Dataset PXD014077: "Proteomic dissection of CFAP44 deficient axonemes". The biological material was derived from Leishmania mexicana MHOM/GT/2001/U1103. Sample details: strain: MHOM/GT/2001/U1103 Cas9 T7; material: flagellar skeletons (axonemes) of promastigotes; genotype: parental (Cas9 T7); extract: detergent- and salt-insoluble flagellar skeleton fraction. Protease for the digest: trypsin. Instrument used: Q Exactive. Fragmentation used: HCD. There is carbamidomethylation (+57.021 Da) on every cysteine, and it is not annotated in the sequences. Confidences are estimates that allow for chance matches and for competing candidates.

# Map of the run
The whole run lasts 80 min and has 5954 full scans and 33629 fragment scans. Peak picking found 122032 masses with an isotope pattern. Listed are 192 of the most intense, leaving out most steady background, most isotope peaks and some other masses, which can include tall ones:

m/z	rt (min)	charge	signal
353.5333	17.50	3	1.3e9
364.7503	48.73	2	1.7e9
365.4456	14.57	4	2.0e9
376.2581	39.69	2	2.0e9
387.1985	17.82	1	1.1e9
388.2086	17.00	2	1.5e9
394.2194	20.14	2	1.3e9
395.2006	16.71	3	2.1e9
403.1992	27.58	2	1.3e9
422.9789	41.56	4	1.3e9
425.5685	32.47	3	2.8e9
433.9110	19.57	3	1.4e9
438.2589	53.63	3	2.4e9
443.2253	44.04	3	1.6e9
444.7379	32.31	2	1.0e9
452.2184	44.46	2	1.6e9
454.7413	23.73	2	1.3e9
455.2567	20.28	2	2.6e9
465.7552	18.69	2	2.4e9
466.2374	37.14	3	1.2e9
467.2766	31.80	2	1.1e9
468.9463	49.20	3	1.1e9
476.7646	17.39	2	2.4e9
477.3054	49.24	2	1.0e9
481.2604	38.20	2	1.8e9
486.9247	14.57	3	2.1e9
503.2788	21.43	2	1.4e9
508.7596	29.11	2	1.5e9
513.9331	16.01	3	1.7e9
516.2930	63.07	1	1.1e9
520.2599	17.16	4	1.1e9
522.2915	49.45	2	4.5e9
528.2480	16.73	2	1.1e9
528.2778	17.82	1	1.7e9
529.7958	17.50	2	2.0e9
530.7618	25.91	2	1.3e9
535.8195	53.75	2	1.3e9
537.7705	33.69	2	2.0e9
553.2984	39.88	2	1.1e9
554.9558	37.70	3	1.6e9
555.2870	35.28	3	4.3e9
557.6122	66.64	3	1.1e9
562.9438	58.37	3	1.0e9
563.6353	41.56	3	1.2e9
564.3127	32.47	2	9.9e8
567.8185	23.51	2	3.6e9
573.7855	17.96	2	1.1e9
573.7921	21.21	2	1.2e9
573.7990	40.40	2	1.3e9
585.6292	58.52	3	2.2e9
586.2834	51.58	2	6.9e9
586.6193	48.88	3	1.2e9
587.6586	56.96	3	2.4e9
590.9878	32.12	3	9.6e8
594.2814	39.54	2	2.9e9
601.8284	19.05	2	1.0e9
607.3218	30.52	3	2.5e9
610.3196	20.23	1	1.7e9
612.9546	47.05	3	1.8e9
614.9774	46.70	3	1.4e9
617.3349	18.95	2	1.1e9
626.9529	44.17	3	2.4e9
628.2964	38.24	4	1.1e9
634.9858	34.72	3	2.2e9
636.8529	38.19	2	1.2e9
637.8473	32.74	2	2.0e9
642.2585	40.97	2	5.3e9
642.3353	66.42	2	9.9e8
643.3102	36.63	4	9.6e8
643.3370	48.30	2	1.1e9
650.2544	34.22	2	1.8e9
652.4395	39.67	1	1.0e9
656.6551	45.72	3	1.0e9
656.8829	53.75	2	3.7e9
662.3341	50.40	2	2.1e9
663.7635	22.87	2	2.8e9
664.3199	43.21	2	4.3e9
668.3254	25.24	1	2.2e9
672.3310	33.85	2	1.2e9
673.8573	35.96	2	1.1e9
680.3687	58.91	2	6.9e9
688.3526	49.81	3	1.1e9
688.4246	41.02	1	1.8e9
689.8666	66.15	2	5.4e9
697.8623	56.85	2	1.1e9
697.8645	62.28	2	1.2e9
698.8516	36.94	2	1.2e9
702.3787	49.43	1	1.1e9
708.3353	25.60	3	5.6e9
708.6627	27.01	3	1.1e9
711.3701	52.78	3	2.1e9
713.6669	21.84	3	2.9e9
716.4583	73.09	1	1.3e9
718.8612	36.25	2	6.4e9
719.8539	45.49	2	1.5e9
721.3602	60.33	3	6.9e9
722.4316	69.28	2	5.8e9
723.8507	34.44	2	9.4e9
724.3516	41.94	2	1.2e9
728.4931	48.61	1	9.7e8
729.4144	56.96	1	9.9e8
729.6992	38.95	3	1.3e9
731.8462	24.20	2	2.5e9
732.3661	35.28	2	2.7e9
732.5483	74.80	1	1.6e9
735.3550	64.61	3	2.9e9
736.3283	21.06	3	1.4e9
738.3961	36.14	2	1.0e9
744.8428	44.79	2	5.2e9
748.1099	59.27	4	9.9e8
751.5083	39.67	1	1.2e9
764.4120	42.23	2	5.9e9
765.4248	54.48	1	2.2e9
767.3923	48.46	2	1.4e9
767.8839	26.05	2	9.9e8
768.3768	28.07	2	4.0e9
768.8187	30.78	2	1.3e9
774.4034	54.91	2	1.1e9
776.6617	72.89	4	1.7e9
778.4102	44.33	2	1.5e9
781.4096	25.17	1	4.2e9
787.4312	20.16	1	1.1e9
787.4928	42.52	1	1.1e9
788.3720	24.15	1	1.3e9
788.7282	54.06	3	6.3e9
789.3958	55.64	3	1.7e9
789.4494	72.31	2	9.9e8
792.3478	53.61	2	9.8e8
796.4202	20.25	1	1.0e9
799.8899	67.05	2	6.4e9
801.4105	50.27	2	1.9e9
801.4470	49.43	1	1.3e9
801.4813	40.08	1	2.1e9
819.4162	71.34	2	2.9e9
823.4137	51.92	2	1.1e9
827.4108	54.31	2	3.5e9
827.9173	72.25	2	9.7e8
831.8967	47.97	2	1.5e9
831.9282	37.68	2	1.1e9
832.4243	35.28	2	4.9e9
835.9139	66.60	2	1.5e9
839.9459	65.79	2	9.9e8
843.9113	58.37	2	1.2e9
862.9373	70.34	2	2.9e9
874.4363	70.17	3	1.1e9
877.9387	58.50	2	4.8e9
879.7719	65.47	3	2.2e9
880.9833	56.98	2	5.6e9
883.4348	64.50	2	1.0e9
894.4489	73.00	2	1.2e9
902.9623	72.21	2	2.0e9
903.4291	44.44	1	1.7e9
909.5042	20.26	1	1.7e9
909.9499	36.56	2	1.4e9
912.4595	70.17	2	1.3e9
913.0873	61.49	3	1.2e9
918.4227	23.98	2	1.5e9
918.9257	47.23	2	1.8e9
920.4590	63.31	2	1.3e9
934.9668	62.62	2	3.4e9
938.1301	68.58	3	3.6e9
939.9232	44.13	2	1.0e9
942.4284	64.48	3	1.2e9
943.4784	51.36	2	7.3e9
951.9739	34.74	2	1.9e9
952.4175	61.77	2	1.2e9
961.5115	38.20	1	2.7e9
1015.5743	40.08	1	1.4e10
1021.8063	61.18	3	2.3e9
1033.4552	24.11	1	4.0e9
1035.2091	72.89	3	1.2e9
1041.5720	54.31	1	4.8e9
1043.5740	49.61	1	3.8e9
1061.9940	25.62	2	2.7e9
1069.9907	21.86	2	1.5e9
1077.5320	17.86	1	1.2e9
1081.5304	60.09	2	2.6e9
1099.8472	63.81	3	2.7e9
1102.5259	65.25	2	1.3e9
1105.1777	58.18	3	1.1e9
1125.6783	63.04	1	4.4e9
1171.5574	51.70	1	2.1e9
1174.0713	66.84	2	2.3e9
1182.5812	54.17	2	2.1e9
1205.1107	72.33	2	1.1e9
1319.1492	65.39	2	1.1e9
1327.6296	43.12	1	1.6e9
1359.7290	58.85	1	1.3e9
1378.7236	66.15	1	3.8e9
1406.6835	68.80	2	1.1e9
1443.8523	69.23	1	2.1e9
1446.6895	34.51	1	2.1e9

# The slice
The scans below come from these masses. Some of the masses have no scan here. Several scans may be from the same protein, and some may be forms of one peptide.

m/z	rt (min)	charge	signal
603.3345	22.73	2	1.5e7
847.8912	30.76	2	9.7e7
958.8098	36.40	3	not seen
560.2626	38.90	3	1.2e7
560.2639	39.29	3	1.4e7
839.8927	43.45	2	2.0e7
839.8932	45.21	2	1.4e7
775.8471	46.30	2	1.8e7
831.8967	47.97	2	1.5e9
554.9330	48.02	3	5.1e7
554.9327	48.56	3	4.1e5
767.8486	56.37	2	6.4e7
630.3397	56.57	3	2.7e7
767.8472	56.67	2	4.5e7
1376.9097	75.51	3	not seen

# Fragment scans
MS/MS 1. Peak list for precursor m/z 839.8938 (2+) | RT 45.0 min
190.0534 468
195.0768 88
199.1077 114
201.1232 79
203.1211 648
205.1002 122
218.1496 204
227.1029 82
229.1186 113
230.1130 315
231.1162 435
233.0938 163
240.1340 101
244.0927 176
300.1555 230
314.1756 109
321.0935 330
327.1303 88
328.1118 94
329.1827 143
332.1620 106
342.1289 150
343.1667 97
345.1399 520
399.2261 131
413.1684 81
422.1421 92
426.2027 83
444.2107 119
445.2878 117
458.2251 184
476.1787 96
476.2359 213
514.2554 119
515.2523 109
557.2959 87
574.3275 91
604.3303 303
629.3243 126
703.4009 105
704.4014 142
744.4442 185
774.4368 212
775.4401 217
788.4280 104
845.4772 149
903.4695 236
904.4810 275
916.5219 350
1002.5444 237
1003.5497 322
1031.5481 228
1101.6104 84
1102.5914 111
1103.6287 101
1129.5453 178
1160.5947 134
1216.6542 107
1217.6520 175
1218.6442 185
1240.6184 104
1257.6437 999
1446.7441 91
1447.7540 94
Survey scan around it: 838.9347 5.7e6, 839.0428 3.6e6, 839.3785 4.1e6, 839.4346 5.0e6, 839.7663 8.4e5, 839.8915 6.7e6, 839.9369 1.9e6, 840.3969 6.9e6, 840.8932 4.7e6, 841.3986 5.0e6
Fragment ions: 445.2878 [y4], 574.3275 [y5 +E], 845.4772 [y8 +TGL], 916.5219 [y9 +A], 1031.5481 [y10 +D], 1160.5947 [y11 +E], 1257.6437 [y12 +P], 629.3243 [y12^2], 190.0534 [b1 +(ac)-M(ox)], 321.0935 [b2 +M], 422.1421 [b3 +T], 1240.6184 [y12-NH3], 230.1130 [int. ATG], 300.1555 [int. GLE], 342.1289 [int. PED], 345.1399 [int. DATG], 413.1684 [int. PEDA]
Best match: (ac)-M(ox)MTPEDATGLEAARK (prob. 95%)
Protein: Paraflagellar rod protein 1D (LMXM_08_29_1760, E9ALP7)
Further peaks fit a co-eluting peptide: VMTQDVVEAVKEEAK (2+), giving 218.1496 [y2], 231.1162 [b2], 332.1620 [b3], 476.2359 [y4], 604.3303 [y5], 703.4009 [y6], 774.4368 [y7], 1002.5444 [y9], 1101.6104 [y10]

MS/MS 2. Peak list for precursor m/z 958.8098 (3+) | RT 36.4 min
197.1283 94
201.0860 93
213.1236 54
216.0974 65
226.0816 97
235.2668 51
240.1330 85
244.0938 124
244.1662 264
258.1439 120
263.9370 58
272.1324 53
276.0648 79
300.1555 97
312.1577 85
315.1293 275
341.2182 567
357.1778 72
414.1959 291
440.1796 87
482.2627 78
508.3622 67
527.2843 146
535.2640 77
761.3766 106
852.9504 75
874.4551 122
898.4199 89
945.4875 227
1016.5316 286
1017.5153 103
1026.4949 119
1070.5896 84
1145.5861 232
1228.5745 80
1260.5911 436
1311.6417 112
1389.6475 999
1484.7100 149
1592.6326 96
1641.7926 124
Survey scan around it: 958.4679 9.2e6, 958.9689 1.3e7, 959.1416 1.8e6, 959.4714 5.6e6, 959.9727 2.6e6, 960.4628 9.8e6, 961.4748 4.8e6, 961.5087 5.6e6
Fragment ions: no assignments
Best match: no reliable match
Some peaks fit a peptide that may have been co-isolated: VAENIEDEAALRAEEEK (2+), giving 300.1555 [b3], 414.1959 [b4], 527.2843 [b5], 761.3766 [y6], 1016.5316 [y9], 1145.5861 [y10], 1389.6475 [y12]

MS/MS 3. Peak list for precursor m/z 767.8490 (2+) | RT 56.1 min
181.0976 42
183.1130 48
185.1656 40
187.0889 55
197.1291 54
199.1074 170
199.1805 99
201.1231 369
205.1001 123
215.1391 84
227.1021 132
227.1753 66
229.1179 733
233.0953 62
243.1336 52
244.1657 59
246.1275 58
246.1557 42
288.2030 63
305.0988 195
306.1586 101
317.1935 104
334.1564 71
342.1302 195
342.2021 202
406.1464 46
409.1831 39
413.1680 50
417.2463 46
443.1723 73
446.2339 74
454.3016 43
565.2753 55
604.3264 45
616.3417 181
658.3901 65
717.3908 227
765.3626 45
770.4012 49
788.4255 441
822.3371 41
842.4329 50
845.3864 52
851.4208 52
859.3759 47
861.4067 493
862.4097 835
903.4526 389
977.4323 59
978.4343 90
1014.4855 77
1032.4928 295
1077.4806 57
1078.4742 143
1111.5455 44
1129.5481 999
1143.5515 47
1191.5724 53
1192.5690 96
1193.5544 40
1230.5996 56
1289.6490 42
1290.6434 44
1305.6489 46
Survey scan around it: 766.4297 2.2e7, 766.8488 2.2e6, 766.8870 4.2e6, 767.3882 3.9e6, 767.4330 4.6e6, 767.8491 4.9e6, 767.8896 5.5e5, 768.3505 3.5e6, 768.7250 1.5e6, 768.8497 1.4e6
Fragment ions: 246.1557 [y2 +AR], 317.1935 [y3 +A], 446.2339 [y4 +E], 616.3417 [y6 +GL], 717.3908 [y7 +T], 788.4255 [y8 +A], 903.4526 [y9 +D], 1032.4928 [y10 +E], 1129.5481 [y11 +P], 565.2753 [y11^2], 1230.5996 [y12 +T], 305.0988 [b2 +(ac)-MM], 406.1464 [b3 +T], 1014.4855 [y10-H2O], 1111.5455 [y11-H2O], 342.1302 [int. PED], 413.1680 [int. PEDA]
Best match: (ac)-MMTPEDATGLEAAR (prob. 99%)
Protein: Paraflagellar rod protein 1D (LMXM_08_29_1760, E9ALP7)

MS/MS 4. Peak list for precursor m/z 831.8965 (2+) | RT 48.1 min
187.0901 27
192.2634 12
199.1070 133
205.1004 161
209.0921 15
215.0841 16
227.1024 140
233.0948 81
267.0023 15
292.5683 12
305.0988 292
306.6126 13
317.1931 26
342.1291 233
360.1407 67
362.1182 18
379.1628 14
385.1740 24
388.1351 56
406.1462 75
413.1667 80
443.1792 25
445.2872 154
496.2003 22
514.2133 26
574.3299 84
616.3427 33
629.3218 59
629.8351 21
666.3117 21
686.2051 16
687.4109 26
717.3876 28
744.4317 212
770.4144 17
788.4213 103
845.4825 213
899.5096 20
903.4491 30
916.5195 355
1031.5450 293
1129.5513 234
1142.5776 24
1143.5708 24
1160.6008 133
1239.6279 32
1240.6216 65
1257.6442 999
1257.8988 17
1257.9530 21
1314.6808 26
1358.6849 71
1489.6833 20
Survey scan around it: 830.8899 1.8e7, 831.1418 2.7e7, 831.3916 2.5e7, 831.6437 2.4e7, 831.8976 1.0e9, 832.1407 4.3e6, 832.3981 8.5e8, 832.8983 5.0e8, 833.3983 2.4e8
Against scan 1, this peptide measures about 15.99 Da lighter. The peaks in common include scan 1's y4, y5, y8, y9, y10, y11, y12 and y12^2. Shifted by that mass: scan 1's b2 to 305.0988, b3 to 406.1462.
Fragment ions: 445.2872 [y4], 574.3299 [y5 +E], 687.4109 [y6 +L], 744.4317 [y7 +G], 845.4825 [y8 +T], 916.5195 [y9 +A], 1031.5450 [y10 +D], 1160.6008 [y11 +E], 1257.6442 [y12 +P], 629.3218 [y12^2], 1358.6849 [y13 +T], 305.0988 [b2 +(ac)-MM], 406.1462 [b3 +T], 1142.5776 [y11-H2O], 1143.5708 [y11-NH3], 1239.6279 [y12-H2O], 1240.6216 [y12-NH3], 388.1351 [b3-H2O], 199.1070 [int. TP], 205.1004 [int. MT-CO], 209.0921 [int. PE-H2O], 215.0841 [int. MT-H2O], 227.1024 [int. PE], 233.0948 [int. MT], 342.1291 [int. PED], 413.1667 [int. PEDA], 443.1792 [int. TPED], 514.2133 [int. PEDAT]
Best match: (ac)-MMTPEDATGLEAARK (prob. 99%)
Protein: Paraflagellar rod protein 1D (LMXM_08_29_1760, E9ALP7)

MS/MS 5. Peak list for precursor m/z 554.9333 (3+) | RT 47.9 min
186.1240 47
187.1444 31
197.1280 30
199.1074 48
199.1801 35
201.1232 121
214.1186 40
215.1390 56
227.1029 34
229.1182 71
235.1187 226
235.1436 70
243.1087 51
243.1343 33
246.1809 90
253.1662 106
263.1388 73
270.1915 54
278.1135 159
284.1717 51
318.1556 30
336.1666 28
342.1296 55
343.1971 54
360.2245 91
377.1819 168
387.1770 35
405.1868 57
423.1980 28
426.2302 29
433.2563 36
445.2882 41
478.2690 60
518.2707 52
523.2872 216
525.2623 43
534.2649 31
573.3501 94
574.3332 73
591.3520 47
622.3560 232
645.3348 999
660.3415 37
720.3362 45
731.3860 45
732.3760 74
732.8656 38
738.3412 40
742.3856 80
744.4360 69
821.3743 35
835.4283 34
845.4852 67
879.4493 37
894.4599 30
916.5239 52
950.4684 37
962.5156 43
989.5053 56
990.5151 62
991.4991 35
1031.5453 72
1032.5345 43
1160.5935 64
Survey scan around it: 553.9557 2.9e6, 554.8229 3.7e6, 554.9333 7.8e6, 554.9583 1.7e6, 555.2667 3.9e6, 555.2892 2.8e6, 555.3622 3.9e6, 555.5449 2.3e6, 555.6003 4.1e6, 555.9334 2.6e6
Same neutral mass as scan 4, in a different charge state and at about the same time. Recurring here: that scan's y4, y5, y7, y8, y9, y10 and y11.
Fragment ions: 445.2882 [y4], 574.3332 [y5 +E], 744.4360 [y7 +GL], 845.4852 [y8 +T], 916.5239 [y9 +A], 1031.5453 [y10 +D], 1160.5935 [y11 +E]
Best match: (ac)-MMTPEDATGLEAARK (prob. 90%)
Protein: Paraflagellar rod protein 1D (LMXM_08_29_1760, E9ALP7)

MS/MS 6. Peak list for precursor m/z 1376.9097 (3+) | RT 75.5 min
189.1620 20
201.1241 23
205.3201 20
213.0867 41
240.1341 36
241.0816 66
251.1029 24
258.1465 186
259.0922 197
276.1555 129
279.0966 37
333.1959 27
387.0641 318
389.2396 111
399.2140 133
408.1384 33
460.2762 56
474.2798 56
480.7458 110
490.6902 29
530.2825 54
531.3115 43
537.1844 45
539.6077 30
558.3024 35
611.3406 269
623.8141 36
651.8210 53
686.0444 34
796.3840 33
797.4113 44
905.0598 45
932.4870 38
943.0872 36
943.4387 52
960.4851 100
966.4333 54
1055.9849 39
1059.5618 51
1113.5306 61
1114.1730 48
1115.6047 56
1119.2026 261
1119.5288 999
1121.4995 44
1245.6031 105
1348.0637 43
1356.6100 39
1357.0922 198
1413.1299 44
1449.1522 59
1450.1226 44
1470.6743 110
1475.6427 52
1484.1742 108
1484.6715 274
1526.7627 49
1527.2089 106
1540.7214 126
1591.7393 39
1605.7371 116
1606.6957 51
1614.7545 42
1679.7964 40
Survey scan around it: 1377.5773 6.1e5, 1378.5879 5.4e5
Fragment ions: no assignments
Best match: no reliable match

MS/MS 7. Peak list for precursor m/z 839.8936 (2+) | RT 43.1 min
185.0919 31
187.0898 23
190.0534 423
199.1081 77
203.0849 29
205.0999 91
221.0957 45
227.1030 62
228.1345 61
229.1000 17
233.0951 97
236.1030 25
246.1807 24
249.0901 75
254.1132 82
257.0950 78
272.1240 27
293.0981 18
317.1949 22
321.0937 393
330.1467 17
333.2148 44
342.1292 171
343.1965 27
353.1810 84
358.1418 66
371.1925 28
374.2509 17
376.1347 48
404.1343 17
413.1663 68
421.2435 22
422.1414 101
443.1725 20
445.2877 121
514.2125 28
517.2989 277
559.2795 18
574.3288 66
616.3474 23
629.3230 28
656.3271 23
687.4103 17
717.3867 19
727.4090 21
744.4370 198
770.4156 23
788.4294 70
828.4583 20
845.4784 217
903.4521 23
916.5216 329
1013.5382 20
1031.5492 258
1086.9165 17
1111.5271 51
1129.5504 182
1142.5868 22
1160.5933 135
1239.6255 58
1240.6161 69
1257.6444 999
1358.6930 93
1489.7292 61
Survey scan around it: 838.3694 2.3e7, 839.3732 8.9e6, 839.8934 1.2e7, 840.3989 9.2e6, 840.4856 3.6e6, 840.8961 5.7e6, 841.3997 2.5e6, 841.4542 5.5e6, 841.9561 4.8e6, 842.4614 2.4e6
The same precursor as scan 1, but 2 min earlier. Shared peaks include scan 1's y4, y5, y8, y9, y10, y11, y12 and y12^2.
Fragment ions: 374.2509 [y3 +ARK], 445.2877 [y4 +A], 574.3288 [y5 +E], 687.4103 [y6 +L], 744.4370 [y7 +G], 845.4784 [y8 +T], 916.5216 [y9 +A], 1031.5492 [y10 +D], 1160.5933 [y11 +E], 1257.6444 [y12 +P], 629.3230 [y12^2], 1358.6930 [y13 +T], 1489.7292 [y14 +M], 190.0534 [b1 +(ac)-M(ox)], 321.0937 [b2 +M], 422.1414 [b3 +T], 727.4090 [y7-NH3], 828.4583 [y8-NH3], 1013.5382 [y10-H2O], 1142.5868 [y11-H2O], 1239.6255 [y12-H2O], 1240.6161 [y12-NH3], 257.0950 [b2-CH4SO], 358.1418 [b3-CH4SO], 404.1343 [b3-H2O], 293.0981 [a2], 199.1081 [int. TP], 205.0999 [int. MT-CO], 227.1030 [int. PE], 233.0951 [int. MT], 254.1132 [int. EAA-H2O], 272.1240 [int. EAA], 330.1467 [int. MTP], 342.1292 [int. PED], 343.1965 [int. ATGL], 371.1925 [int. GLEA], 413.1663 [int. PEDA], 514.2125 [int. PEDAT]
Best match: (ac)-M(ox)MTPEDATGLEAARK (prob. 99%)
Protein: Paraflagellar rod protein 1D (LMXM_08_29_1760, E9ALP7)

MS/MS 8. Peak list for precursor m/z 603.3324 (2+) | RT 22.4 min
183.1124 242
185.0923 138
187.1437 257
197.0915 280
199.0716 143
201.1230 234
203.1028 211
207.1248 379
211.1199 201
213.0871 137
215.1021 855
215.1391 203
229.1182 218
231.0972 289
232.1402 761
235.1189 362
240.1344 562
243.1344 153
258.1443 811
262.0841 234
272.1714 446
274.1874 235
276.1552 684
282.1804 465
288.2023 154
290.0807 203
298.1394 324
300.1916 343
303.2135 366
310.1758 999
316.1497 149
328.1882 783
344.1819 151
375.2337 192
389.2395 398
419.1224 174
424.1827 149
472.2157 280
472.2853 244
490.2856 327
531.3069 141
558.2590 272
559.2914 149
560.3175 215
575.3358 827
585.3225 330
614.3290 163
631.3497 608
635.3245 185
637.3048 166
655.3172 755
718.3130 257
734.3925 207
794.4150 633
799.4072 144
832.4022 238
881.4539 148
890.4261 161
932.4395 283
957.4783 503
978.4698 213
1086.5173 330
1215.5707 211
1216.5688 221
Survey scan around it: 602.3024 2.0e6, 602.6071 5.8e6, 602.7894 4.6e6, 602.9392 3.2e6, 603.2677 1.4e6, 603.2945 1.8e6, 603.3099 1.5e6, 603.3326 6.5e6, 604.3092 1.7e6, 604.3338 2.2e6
Fragment ions: no assignments
Best match: no reliable match

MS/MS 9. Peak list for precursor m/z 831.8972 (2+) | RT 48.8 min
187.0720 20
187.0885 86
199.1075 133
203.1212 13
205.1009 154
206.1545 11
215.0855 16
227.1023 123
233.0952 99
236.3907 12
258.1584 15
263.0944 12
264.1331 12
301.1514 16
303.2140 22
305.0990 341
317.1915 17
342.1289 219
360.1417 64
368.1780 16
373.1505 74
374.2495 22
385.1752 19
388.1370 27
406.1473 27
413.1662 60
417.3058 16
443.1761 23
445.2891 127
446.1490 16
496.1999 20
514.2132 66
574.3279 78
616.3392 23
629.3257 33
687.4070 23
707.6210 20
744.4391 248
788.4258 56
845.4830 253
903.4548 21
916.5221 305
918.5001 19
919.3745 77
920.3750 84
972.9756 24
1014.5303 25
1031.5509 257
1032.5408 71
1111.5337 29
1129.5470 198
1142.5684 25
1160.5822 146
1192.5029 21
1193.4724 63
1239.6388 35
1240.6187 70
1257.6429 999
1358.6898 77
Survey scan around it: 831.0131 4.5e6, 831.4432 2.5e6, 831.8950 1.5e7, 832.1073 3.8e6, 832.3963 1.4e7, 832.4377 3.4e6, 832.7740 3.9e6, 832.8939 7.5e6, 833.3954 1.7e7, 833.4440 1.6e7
Same precursor as scan 4. Recurring here: that scan's y7, y8, y9, y10, y11, y12, y12^2 and y13.
Fragment ions: 303.2140 [y2 +RK], 374.2495 [y3 +A], 445.2891 [y4 +A], 574.3279 [y5 +E], 687.4070 [y6 +L], 744.4391 [y7 +G], 845.4830 [y8 +T], 916.5221 [y9 +A], 1031.5509 [y10 +D], 1160.5822 [y11 +E], 1257.6429 [y12 +P], 629.3257 [y12^2], 1358.6898 [y13 +T], 305.0990 [b2 +(ac)-MM], 406.1473 [b3 +T], 1014.5303 [y10-NH3], 1142.5684 [y11-H2O], 1239.6388 [y12-H2O], 1240.6187 [y12-NH3], 388.1370 [b3-H2O], 187.0720 [int. DA], 199.1075 [int. TP], 205.1009 [int. MT-CO], 215.0855 [int. MT-H2O], 227.1023 [int. PE], 233.0952 [int. MT], 342.1289 [int. PED], 413.1662 [int. PEDA], 443.1761 [int. TPED], 514.2132 [int. PEDAT]
Best match: (ac)-MMTPEDATGLEAARK (prob. 99%)
Protein: Paraflagellar rod protein 1D (LMXM_08_29_1760, E9ALP7)

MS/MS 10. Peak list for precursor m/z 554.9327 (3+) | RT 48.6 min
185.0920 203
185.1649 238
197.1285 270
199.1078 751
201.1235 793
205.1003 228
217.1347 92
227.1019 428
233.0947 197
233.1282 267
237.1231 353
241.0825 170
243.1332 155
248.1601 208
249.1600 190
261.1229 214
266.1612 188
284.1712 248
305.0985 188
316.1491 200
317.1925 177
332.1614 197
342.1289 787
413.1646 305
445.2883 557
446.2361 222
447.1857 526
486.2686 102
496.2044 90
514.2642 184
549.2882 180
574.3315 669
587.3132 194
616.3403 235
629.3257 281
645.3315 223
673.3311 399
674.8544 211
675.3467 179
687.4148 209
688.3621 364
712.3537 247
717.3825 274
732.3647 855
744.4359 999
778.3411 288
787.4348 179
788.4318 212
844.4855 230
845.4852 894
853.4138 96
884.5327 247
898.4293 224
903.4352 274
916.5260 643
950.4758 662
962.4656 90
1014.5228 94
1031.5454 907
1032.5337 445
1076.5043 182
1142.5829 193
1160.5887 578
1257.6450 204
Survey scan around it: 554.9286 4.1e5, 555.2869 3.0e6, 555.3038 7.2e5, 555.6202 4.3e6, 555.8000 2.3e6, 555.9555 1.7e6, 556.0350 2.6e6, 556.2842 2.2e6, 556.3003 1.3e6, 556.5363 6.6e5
Same precursor as scan 5. Shared peaks include that scan's y4, y5, y7, y8, y9, y10 and y11.
Fragment ions: 445.2883 [y4], 574.3315 [y5 +E], 687.4148 [y6 +L], 744.4359 [y7 +G], 845.4852 [y8 +T], 916.5260 [y9 +A], 1031.5454 [y10 +D], 1160.5887 [y11 +E], 1257.6450 [y12 +P], 629.3257 [y12^2], 305.0985 [b2 +(ac)-MM], 1014.5228 [y10-NH3], 1142.5829 [y11-H2O], 342.1289 [int. PED], 413.1646 [int. PEDA]
Best match: (ac)-MMTPEDATGLEAARK (prob. 99%)
Protein: Paraflagellar rod protein 1D (LMXM_08_29_1760, E9ALP7)

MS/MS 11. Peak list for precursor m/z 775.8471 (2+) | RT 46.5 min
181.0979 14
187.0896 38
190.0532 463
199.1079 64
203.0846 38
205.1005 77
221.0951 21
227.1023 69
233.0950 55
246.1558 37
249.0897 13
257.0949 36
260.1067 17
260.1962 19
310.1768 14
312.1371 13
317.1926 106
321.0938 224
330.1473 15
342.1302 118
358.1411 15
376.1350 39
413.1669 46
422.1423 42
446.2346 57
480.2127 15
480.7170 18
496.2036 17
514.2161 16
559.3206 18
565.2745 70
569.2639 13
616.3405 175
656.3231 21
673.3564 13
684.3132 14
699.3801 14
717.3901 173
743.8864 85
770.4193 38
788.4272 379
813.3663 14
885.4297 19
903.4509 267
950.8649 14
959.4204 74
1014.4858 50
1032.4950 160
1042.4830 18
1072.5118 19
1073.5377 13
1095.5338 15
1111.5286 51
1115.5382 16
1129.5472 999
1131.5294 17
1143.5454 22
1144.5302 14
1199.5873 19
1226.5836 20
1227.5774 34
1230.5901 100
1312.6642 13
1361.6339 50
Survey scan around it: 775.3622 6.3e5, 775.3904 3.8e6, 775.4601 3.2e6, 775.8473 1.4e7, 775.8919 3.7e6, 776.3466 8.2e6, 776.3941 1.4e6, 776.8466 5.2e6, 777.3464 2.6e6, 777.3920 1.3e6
Compared with scan 3, this peptide measures about 16.00 Da heavier. Shared peaks include scan 3's y6, y7, y8, y9, y10, y11, y11^2 and y12. Shifted by that mass: scan 3's b2 to 321.0938, b3 to 422.1423.
Fragment ions: 246.1558 [y2 +AR], 317.1926 [y3 +A], 446.2346 [y4 +E], 559.3206 [y5 +L], 616.3405 [y6 +G], 717.3901 [y7 +T], 788.4272 [y8 +A], 903.4509 [y9 +D], 1032.4950 [y10 +E], 1129.5472 [y11 +P], 565.2745 [y11^2], 1230.5901 [y12 +T], 1361.6339 [y13 +M], 190.0532 [b1 +(ac)-M(ox)], 321.0938 [b2 +M], 422.1423 [b3 +T], 699.3801 [y7-H2O], 770.4193 [y8-H2O], 1014.4858 [y10-H2O], 1111.5286 [y11-H2O], 257.0949 [b2-CH4SO], 358.1411 [b3-CH4SO], 181.0979 [int. TP-H2O], 199.1079 [int. TP], 205.1005 [int. MT-CO], 227.1023 [int. PE], 233.0950 [int. MT], 312.1371 [int. MTP-H2O], 330.1473 [int. MTP], 342.1302 [int. PED], 413.1669 [int. PEDA], 514.2161 [int. PEDAT]
Best match: (ac)-M(ox)MTPEDATGLEAAR (prob. 98%)
Protein: Paraflagellar rod protein 1D (LMXM_08_29_1760, E9ALP7)

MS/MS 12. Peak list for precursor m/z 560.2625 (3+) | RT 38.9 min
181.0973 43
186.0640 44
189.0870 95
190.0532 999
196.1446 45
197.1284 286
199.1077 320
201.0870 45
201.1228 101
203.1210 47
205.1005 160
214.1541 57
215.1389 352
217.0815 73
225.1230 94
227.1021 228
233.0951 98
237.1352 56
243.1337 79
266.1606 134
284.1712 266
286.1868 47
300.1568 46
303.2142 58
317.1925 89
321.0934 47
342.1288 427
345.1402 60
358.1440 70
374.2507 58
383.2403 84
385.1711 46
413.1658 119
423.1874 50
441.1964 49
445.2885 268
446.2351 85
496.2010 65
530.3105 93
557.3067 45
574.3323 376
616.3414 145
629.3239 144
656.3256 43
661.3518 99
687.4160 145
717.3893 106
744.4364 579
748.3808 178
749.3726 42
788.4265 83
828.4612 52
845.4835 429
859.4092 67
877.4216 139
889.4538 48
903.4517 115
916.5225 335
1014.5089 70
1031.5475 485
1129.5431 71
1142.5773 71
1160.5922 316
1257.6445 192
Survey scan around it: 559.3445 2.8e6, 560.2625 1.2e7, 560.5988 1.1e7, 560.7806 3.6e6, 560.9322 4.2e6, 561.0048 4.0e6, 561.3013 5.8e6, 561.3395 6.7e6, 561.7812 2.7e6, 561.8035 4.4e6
The same neutral mass as scan 7, at another charge, but 4 min earlier. Recurring here: that scan's y6, y7, y8, y9, y10, y11, y12 and y12^2.
Fragment ions: 303.2142 [y2 +RK], 374.2507 [y3 +A], 445.2885 [y4 +A], 574.3323 [y5 +E], 687.4160 [y6 +L], 744.4364 [y7 +G], 845.4835 [y8 +T], 916.5225 [y9 +A], 1031.5475 [y10 +D], 1160.5922 [y11 +E], 1257.6445 [y12 +P], 629.3239 [y12^2], 190.0532 [b1 +(ac)-M(ox)], 321.0934 [b2 +M], 286.1868 [y2-NH3], 557.3067 [y5-NH3], 828.4612 [y8-NH3], 1142.5773 [y11-H2O], 358.1440 [b3-CH4SO], 181.0973 [int. TP-H2O], 199.1077 [int. TP], 201.0870 [int. EA], 205.1005 [int. MT-CO], 215.1389 [int. LE-CO], 225.1230 [int. LE-H2O], 227.1021 [int. PE], 233.0951 [int. MT], 243.1337 [int. LE], 300.1568 [int. GLE], 342.1288 [int. PED], 345.1402 [int. DATG], 413.1658 [int. PEDA]
Best match: (ac)-M(ox)MTPEDATGLEAARK (prob. 90%); alternatively (ac)-MM(ox)TPEDATGLEAARK (prob. 10%)
Positional isomers that this scan does not fully resolve.
Protein: Paraflagellar rod protein 1D (LMXM_08_29_1760, E9ALP7)

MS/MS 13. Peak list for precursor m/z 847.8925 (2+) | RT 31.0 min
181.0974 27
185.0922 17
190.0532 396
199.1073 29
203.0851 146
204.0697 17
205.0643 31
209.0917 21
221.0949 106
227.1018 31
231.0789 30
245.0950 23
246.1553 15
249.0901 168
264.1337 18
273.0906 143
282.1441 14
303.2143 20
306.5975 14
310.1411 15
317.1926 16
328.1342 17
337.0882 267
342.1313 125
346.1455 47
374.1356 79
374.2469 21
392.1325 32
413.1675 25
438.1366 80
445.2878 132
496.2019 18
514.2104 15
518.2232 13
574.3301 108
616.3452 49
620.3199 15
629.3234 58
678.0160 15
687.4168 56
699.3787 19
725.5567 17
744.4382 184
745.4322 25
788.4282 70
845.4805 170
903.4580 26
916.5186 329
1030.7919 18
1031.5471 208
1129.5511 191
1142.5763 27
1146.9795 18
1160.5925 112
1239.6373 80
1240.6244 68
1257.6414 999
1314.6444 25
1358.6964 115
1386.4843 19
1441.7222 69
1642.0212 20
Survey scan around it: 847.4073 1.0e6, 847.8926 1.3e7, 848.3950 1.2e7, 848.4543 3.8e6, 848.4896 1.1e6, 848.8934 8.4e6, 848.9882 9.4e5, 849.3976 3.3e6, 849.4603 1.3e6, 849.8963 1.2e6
Compared with scan 1, this peptide measures about 16.00 Da heavier. Recurring here: that scan's y4, y5, y8, y9, y10, y11, y12 and y12^2. Moved by the same mass: that scan's b2 to 337.0882, b3 to 438.1366.
Fragment ions: 303.2143 [y2 +RK], 374.2469 [y3 +A], 445.2878 [y4 +A], 574.3301 [y5 +E], 687.4168 [y6 +L], 744.4382 [y7 +G], 845.4805 [y8 +T], 916.5186 [y9 +A], 1031.5471 [y10 +D], 1160.5925 [y11 +E], 1257.6414 [y12 +P], 629.3234 [y12^2], 1358.6964 [y13 +T], 190.0532 [b1 +(ac)-M(ox)], 337.0882 [b2 +M(ox)], 438.1366 [b3 +T], 1142.5763 [y11-H2O], 1239.6373 [y12-H2O], 1240.6244 [y12-NH3], 620.3199 [y12-H2O^2], 1441.7222 [y14-CH4SO], 273.0906 [b2-CH4SO], 374.1356 [b3-CH4SO], 181.0974 [int. TP-H2O], 199.1073 [int. TP], 209.0917 [int. PE-H2O], 221.0949 [int. M(ox)T-CO], 227.1018 [int. PE], 231.0789 [int. M(ox)T-H2O], 249.0901 [int. M(ox)T], 328.1342 [int. M(ox)TP-H2O], 342.1313 [int. PED], 346.1455 [int. M(ox)TP], 413.1675 [int. PEDA], 514.2104 [int. PEDAT]
Best match: (ac)-M(ox)M(ox)TPEDATGLEAARK (prob. 99%)
Protein: Paraflagellar rod protein 1D (LMXM_08_29_1760, E9ALP7)

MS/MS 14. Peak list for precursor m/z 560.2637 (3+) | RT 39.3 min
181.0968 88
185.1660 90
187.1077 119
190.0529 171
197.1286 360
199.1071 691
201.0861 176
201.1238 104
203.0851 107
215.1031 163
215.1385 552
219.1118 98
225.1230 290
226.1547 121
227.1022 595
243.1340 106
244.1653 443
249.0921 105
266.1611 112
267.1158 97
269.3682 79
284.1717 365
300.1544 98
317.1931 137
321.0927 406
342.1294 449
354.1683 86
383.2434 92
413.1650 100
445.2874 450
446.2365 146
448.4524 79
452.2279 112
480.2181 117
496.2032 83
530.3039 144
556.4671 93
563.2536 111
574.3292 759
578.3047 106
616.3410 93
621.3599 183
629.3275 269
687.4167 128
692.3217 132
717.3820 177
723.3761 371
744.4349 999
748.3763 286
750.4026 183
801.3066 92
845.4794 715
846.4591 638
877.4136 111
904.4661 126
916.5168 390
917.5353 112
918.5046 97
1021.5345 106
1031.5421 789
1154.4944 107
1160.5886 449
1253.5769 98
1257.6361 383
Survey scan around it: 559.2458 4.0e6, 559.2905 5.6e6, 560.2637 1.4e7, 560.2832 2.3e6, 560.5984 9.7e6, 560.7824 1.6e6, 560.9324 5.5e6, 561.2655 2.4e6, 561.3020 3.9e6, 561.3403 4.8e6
The same neutral mass as scan 7, at another charge, but 4 min earlier. Shared peaks include scan 7's y6, y7, y8, y9, y10, y11, y12 and y12^2.
Fragment ions: 445.2874 [y4], 574.3292 [y5 +E], 687.4167 [y6 +L], 744.4349 [y7 +G], 845.4794 [y8 +T], 916.5168 [y9 +A], 1031.5421 [y10 +D], 1160.5886 [y11 +E], 1257.6361 [y12 +P], 629.3275 [y12^2], 190.0529 [b1 +(ac)-M(ox)], 321.0927 [b2 +M], 300.1544 [int. GLE], 342.1294 [int. PED], 413.1650 [int. PEDA]
Best match: (ac)-M(ox)MTPEDATGLEAARK (prob. 85%); alternatively (ac)-MM(ox)TPEDATGLEAARK (prob. 15%)
Positional isomers that this scan does not fully resolve.
Protein: Paraflagellar rod protein 1D (LMXM_08_29_1760, E9ALP7)

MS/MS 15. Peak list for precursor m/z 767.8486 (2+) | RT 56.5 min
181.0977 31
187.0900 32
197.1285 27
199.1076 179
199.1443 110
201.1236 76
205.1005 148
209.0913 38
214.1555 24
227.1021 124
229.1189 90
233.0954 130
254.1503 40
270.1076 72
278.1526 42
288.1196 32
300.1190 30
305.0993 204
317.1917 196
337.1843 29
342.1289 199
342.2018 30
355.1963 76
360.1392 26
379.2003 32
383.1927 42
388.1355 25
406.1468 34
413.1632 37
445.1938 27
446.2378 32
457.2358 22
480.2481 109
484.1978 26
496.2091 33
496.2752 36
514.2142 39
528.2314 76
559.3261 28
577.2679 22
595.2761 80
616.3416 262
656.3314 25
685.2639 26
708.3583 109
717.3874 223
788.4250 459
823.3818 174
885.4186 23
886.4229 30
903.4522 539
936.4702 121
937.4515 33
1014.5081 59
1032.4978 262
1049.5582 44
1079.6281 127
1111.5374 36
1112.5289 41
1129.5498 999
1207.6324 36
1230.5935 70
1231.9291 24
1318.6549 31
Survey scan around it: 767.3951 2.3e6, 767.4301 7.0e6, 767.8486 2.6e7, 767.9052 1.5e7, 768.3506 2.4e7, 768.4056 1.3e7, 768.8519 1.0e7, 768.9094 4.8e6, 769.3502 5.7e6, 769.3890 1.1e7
The same precursor as scan 3 and at about the same time. Recurring here: that scan's y4, y6, y7, y8, y9, y10, y11 and y12.
Fragment ions: 317.1917 [y3 +AAR], 446.2378 [y4 +E], 559.3261 [y5 +L], 616.3416 [y6 +G], 717.3874 [y7 +T], 788.4250 [y8 +A], 903.4522 [y9 +D], 1032.4978 [y10 +E], 1129.5498 [y11 +P], 1230.5935 [y12 +T], 305.0993 [b2 +(ac)-MM], 406.1468 [b3 +T], 886.4229 [y9-NH3], 1111.5374 [y11-H2O], 1112.5289 [y11-NH3], 388.1355 [b3-H2O], 181.0977 [int. TP-H2O], 199.1076 [int. TP], 205.1005 [int. MT-CO], 209.0913 [int. PE-H2O], 227.1021 [int. PE], 233.0954 [int. MT], 270.1076 [int. DAT-H2O], 288.1196 [int. DAT], 342.1289 [int. PED], 514.2142 [int. PEDAT]
Best match: (ac)-MMTPEDATGLEAAR (prob. 99%)
Protein: Paraflagellar rod protein 1D (LMXM_08_29_1760, E9ALP7)

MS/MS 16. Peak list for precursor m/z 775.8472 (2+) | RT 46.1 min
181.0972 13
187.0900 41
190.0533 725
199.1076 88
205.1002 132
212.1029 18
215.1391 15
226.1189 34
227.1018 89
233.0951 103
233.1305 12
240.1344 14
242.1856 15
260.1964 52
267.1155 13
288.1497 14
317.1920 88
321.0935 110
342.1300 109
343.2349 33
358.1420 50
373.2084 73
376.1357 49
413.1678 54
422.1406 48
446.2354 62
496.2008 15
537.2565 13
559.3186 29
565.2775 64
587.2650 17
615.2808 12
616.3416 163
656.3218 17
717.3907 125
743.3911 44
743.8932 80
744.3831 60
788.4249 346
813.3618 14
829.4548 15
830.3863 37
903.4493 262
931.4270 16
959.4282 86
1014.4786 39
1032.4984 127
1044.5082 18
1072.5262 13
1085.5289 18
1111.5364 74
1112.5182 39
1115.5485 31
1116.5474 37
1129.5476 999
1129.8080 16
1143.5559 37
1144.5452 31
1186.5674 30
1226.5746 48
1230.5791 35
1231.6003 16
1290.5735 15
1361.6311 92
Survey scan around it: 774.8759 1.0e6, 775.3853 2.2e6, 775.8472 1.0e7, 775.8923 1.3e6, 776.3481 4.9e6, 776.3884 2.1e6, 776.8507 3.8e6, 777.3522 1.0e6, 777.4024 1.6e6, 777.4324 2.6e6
The same precursor as scan 11 and at about the same time. Recurring here: scan 11's y6, y7, y8, y9, y10, y11, y11^2 and y13.
Fragment ions: 317.1920 [y3 +AAR], 446.2354 [y4 +E], 559.3186 [y5 +L], 616.3416 [y6 +G], 717.3907 [y7 +T], 788.4249 [y8 +A], 903.4493 [y9 +D], 1032.4984 [y10 +E], 1129.5476 [y11 +P], 565.2775 [y11^2], 1361.6311 [y13 +MT], 190.0533 [b1 +(ac)-M(ox)], 321.0935 [b2 +M], 422.1406 [b3 +T], 1014.4786 [y10-H2O], 1111.5364 [y11-H2O], 1112.5182 [y11-NH3], 358.1420 [b3-CH4SO], 181.0972 [int. TP-H2O], 199.1076 [int. TP], 205.1002 [int. MT-CO], 227.1018 [int. PE], 233.0951 [int. MT], 342.1300 [int. PED], 413.1678 [int. PEDA]
Best match: (ac)-M(ox)MTPEDATGLEAAR (prob. 99%)
Protein: Paraflagellar rod protein 1D (LMXM_08_29_1760, E9ALP7)

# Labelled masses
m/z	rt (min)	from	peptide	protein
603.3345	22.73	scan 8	unknown	-
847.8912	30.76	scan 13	(ac)-M(ox)M(ox)TPEDATGLEAARK	Paraflagellar rod protein 1D (E9ALP7)
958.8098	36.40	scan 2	unknown	-
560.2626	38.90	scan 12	(ac)-M(ox)MTPEDATGLEAARK (site uncertain)	Paraflagellar rod protein 1D (E9ALP7)
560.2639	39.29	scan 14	(ac)-M(ox)MTPEDATGLEAARK (site uncertain)	Paraflagellar rod protein 1D (E9ALP7)
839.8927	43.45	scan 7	(ac)-M(ox)MTPEDATGLEAARK	Paraflagellar rod protein 1D (E9ALP7)
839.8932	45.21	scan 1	(ac)-M(ox)MTPEDATGLEAARK	Paraflagellar rod protein 1D (E9ALP7)
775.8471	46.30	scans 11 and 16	(ac)-M(ox)MTPEDATGLEAAR	Paraflagellar rod protein 1D (E9ALP7)
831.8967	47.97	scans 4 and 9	(ac)-MMTPEDATGLEAARK	Paraflagellar rod protein 1D (E9ALP7)
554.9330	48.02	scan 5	(ac)-MMTPEDATGLEAARK	Paraflagellar rod protein 1D (E9ALP7)
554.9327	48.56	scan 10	(ac)-MMTPEDATGLEAARK	Paraflagellar rod protein 1D (E9ALP7)
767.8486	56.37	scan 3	(ac)-MMTPEDATGLEAAR	Paraflagellar rod protein 1D (E9ALP7)
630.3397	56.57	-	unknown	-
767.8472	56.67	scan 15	(ac)-MMTPEDATGLEAAR	Paraflagellar rod protein 1D (E9ALP7)
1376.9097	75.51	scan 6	unknown	-

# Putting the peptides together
- Scans 1, 3, 4, 5, 7, 9, 10, 11, 12, 13, 14, 15 and 16: 2 peptides of Paraflagellar rod protein 1D (LMXM_08_29_1760, E9ALP7). These scans cover residues 1-15 of its 595 residues.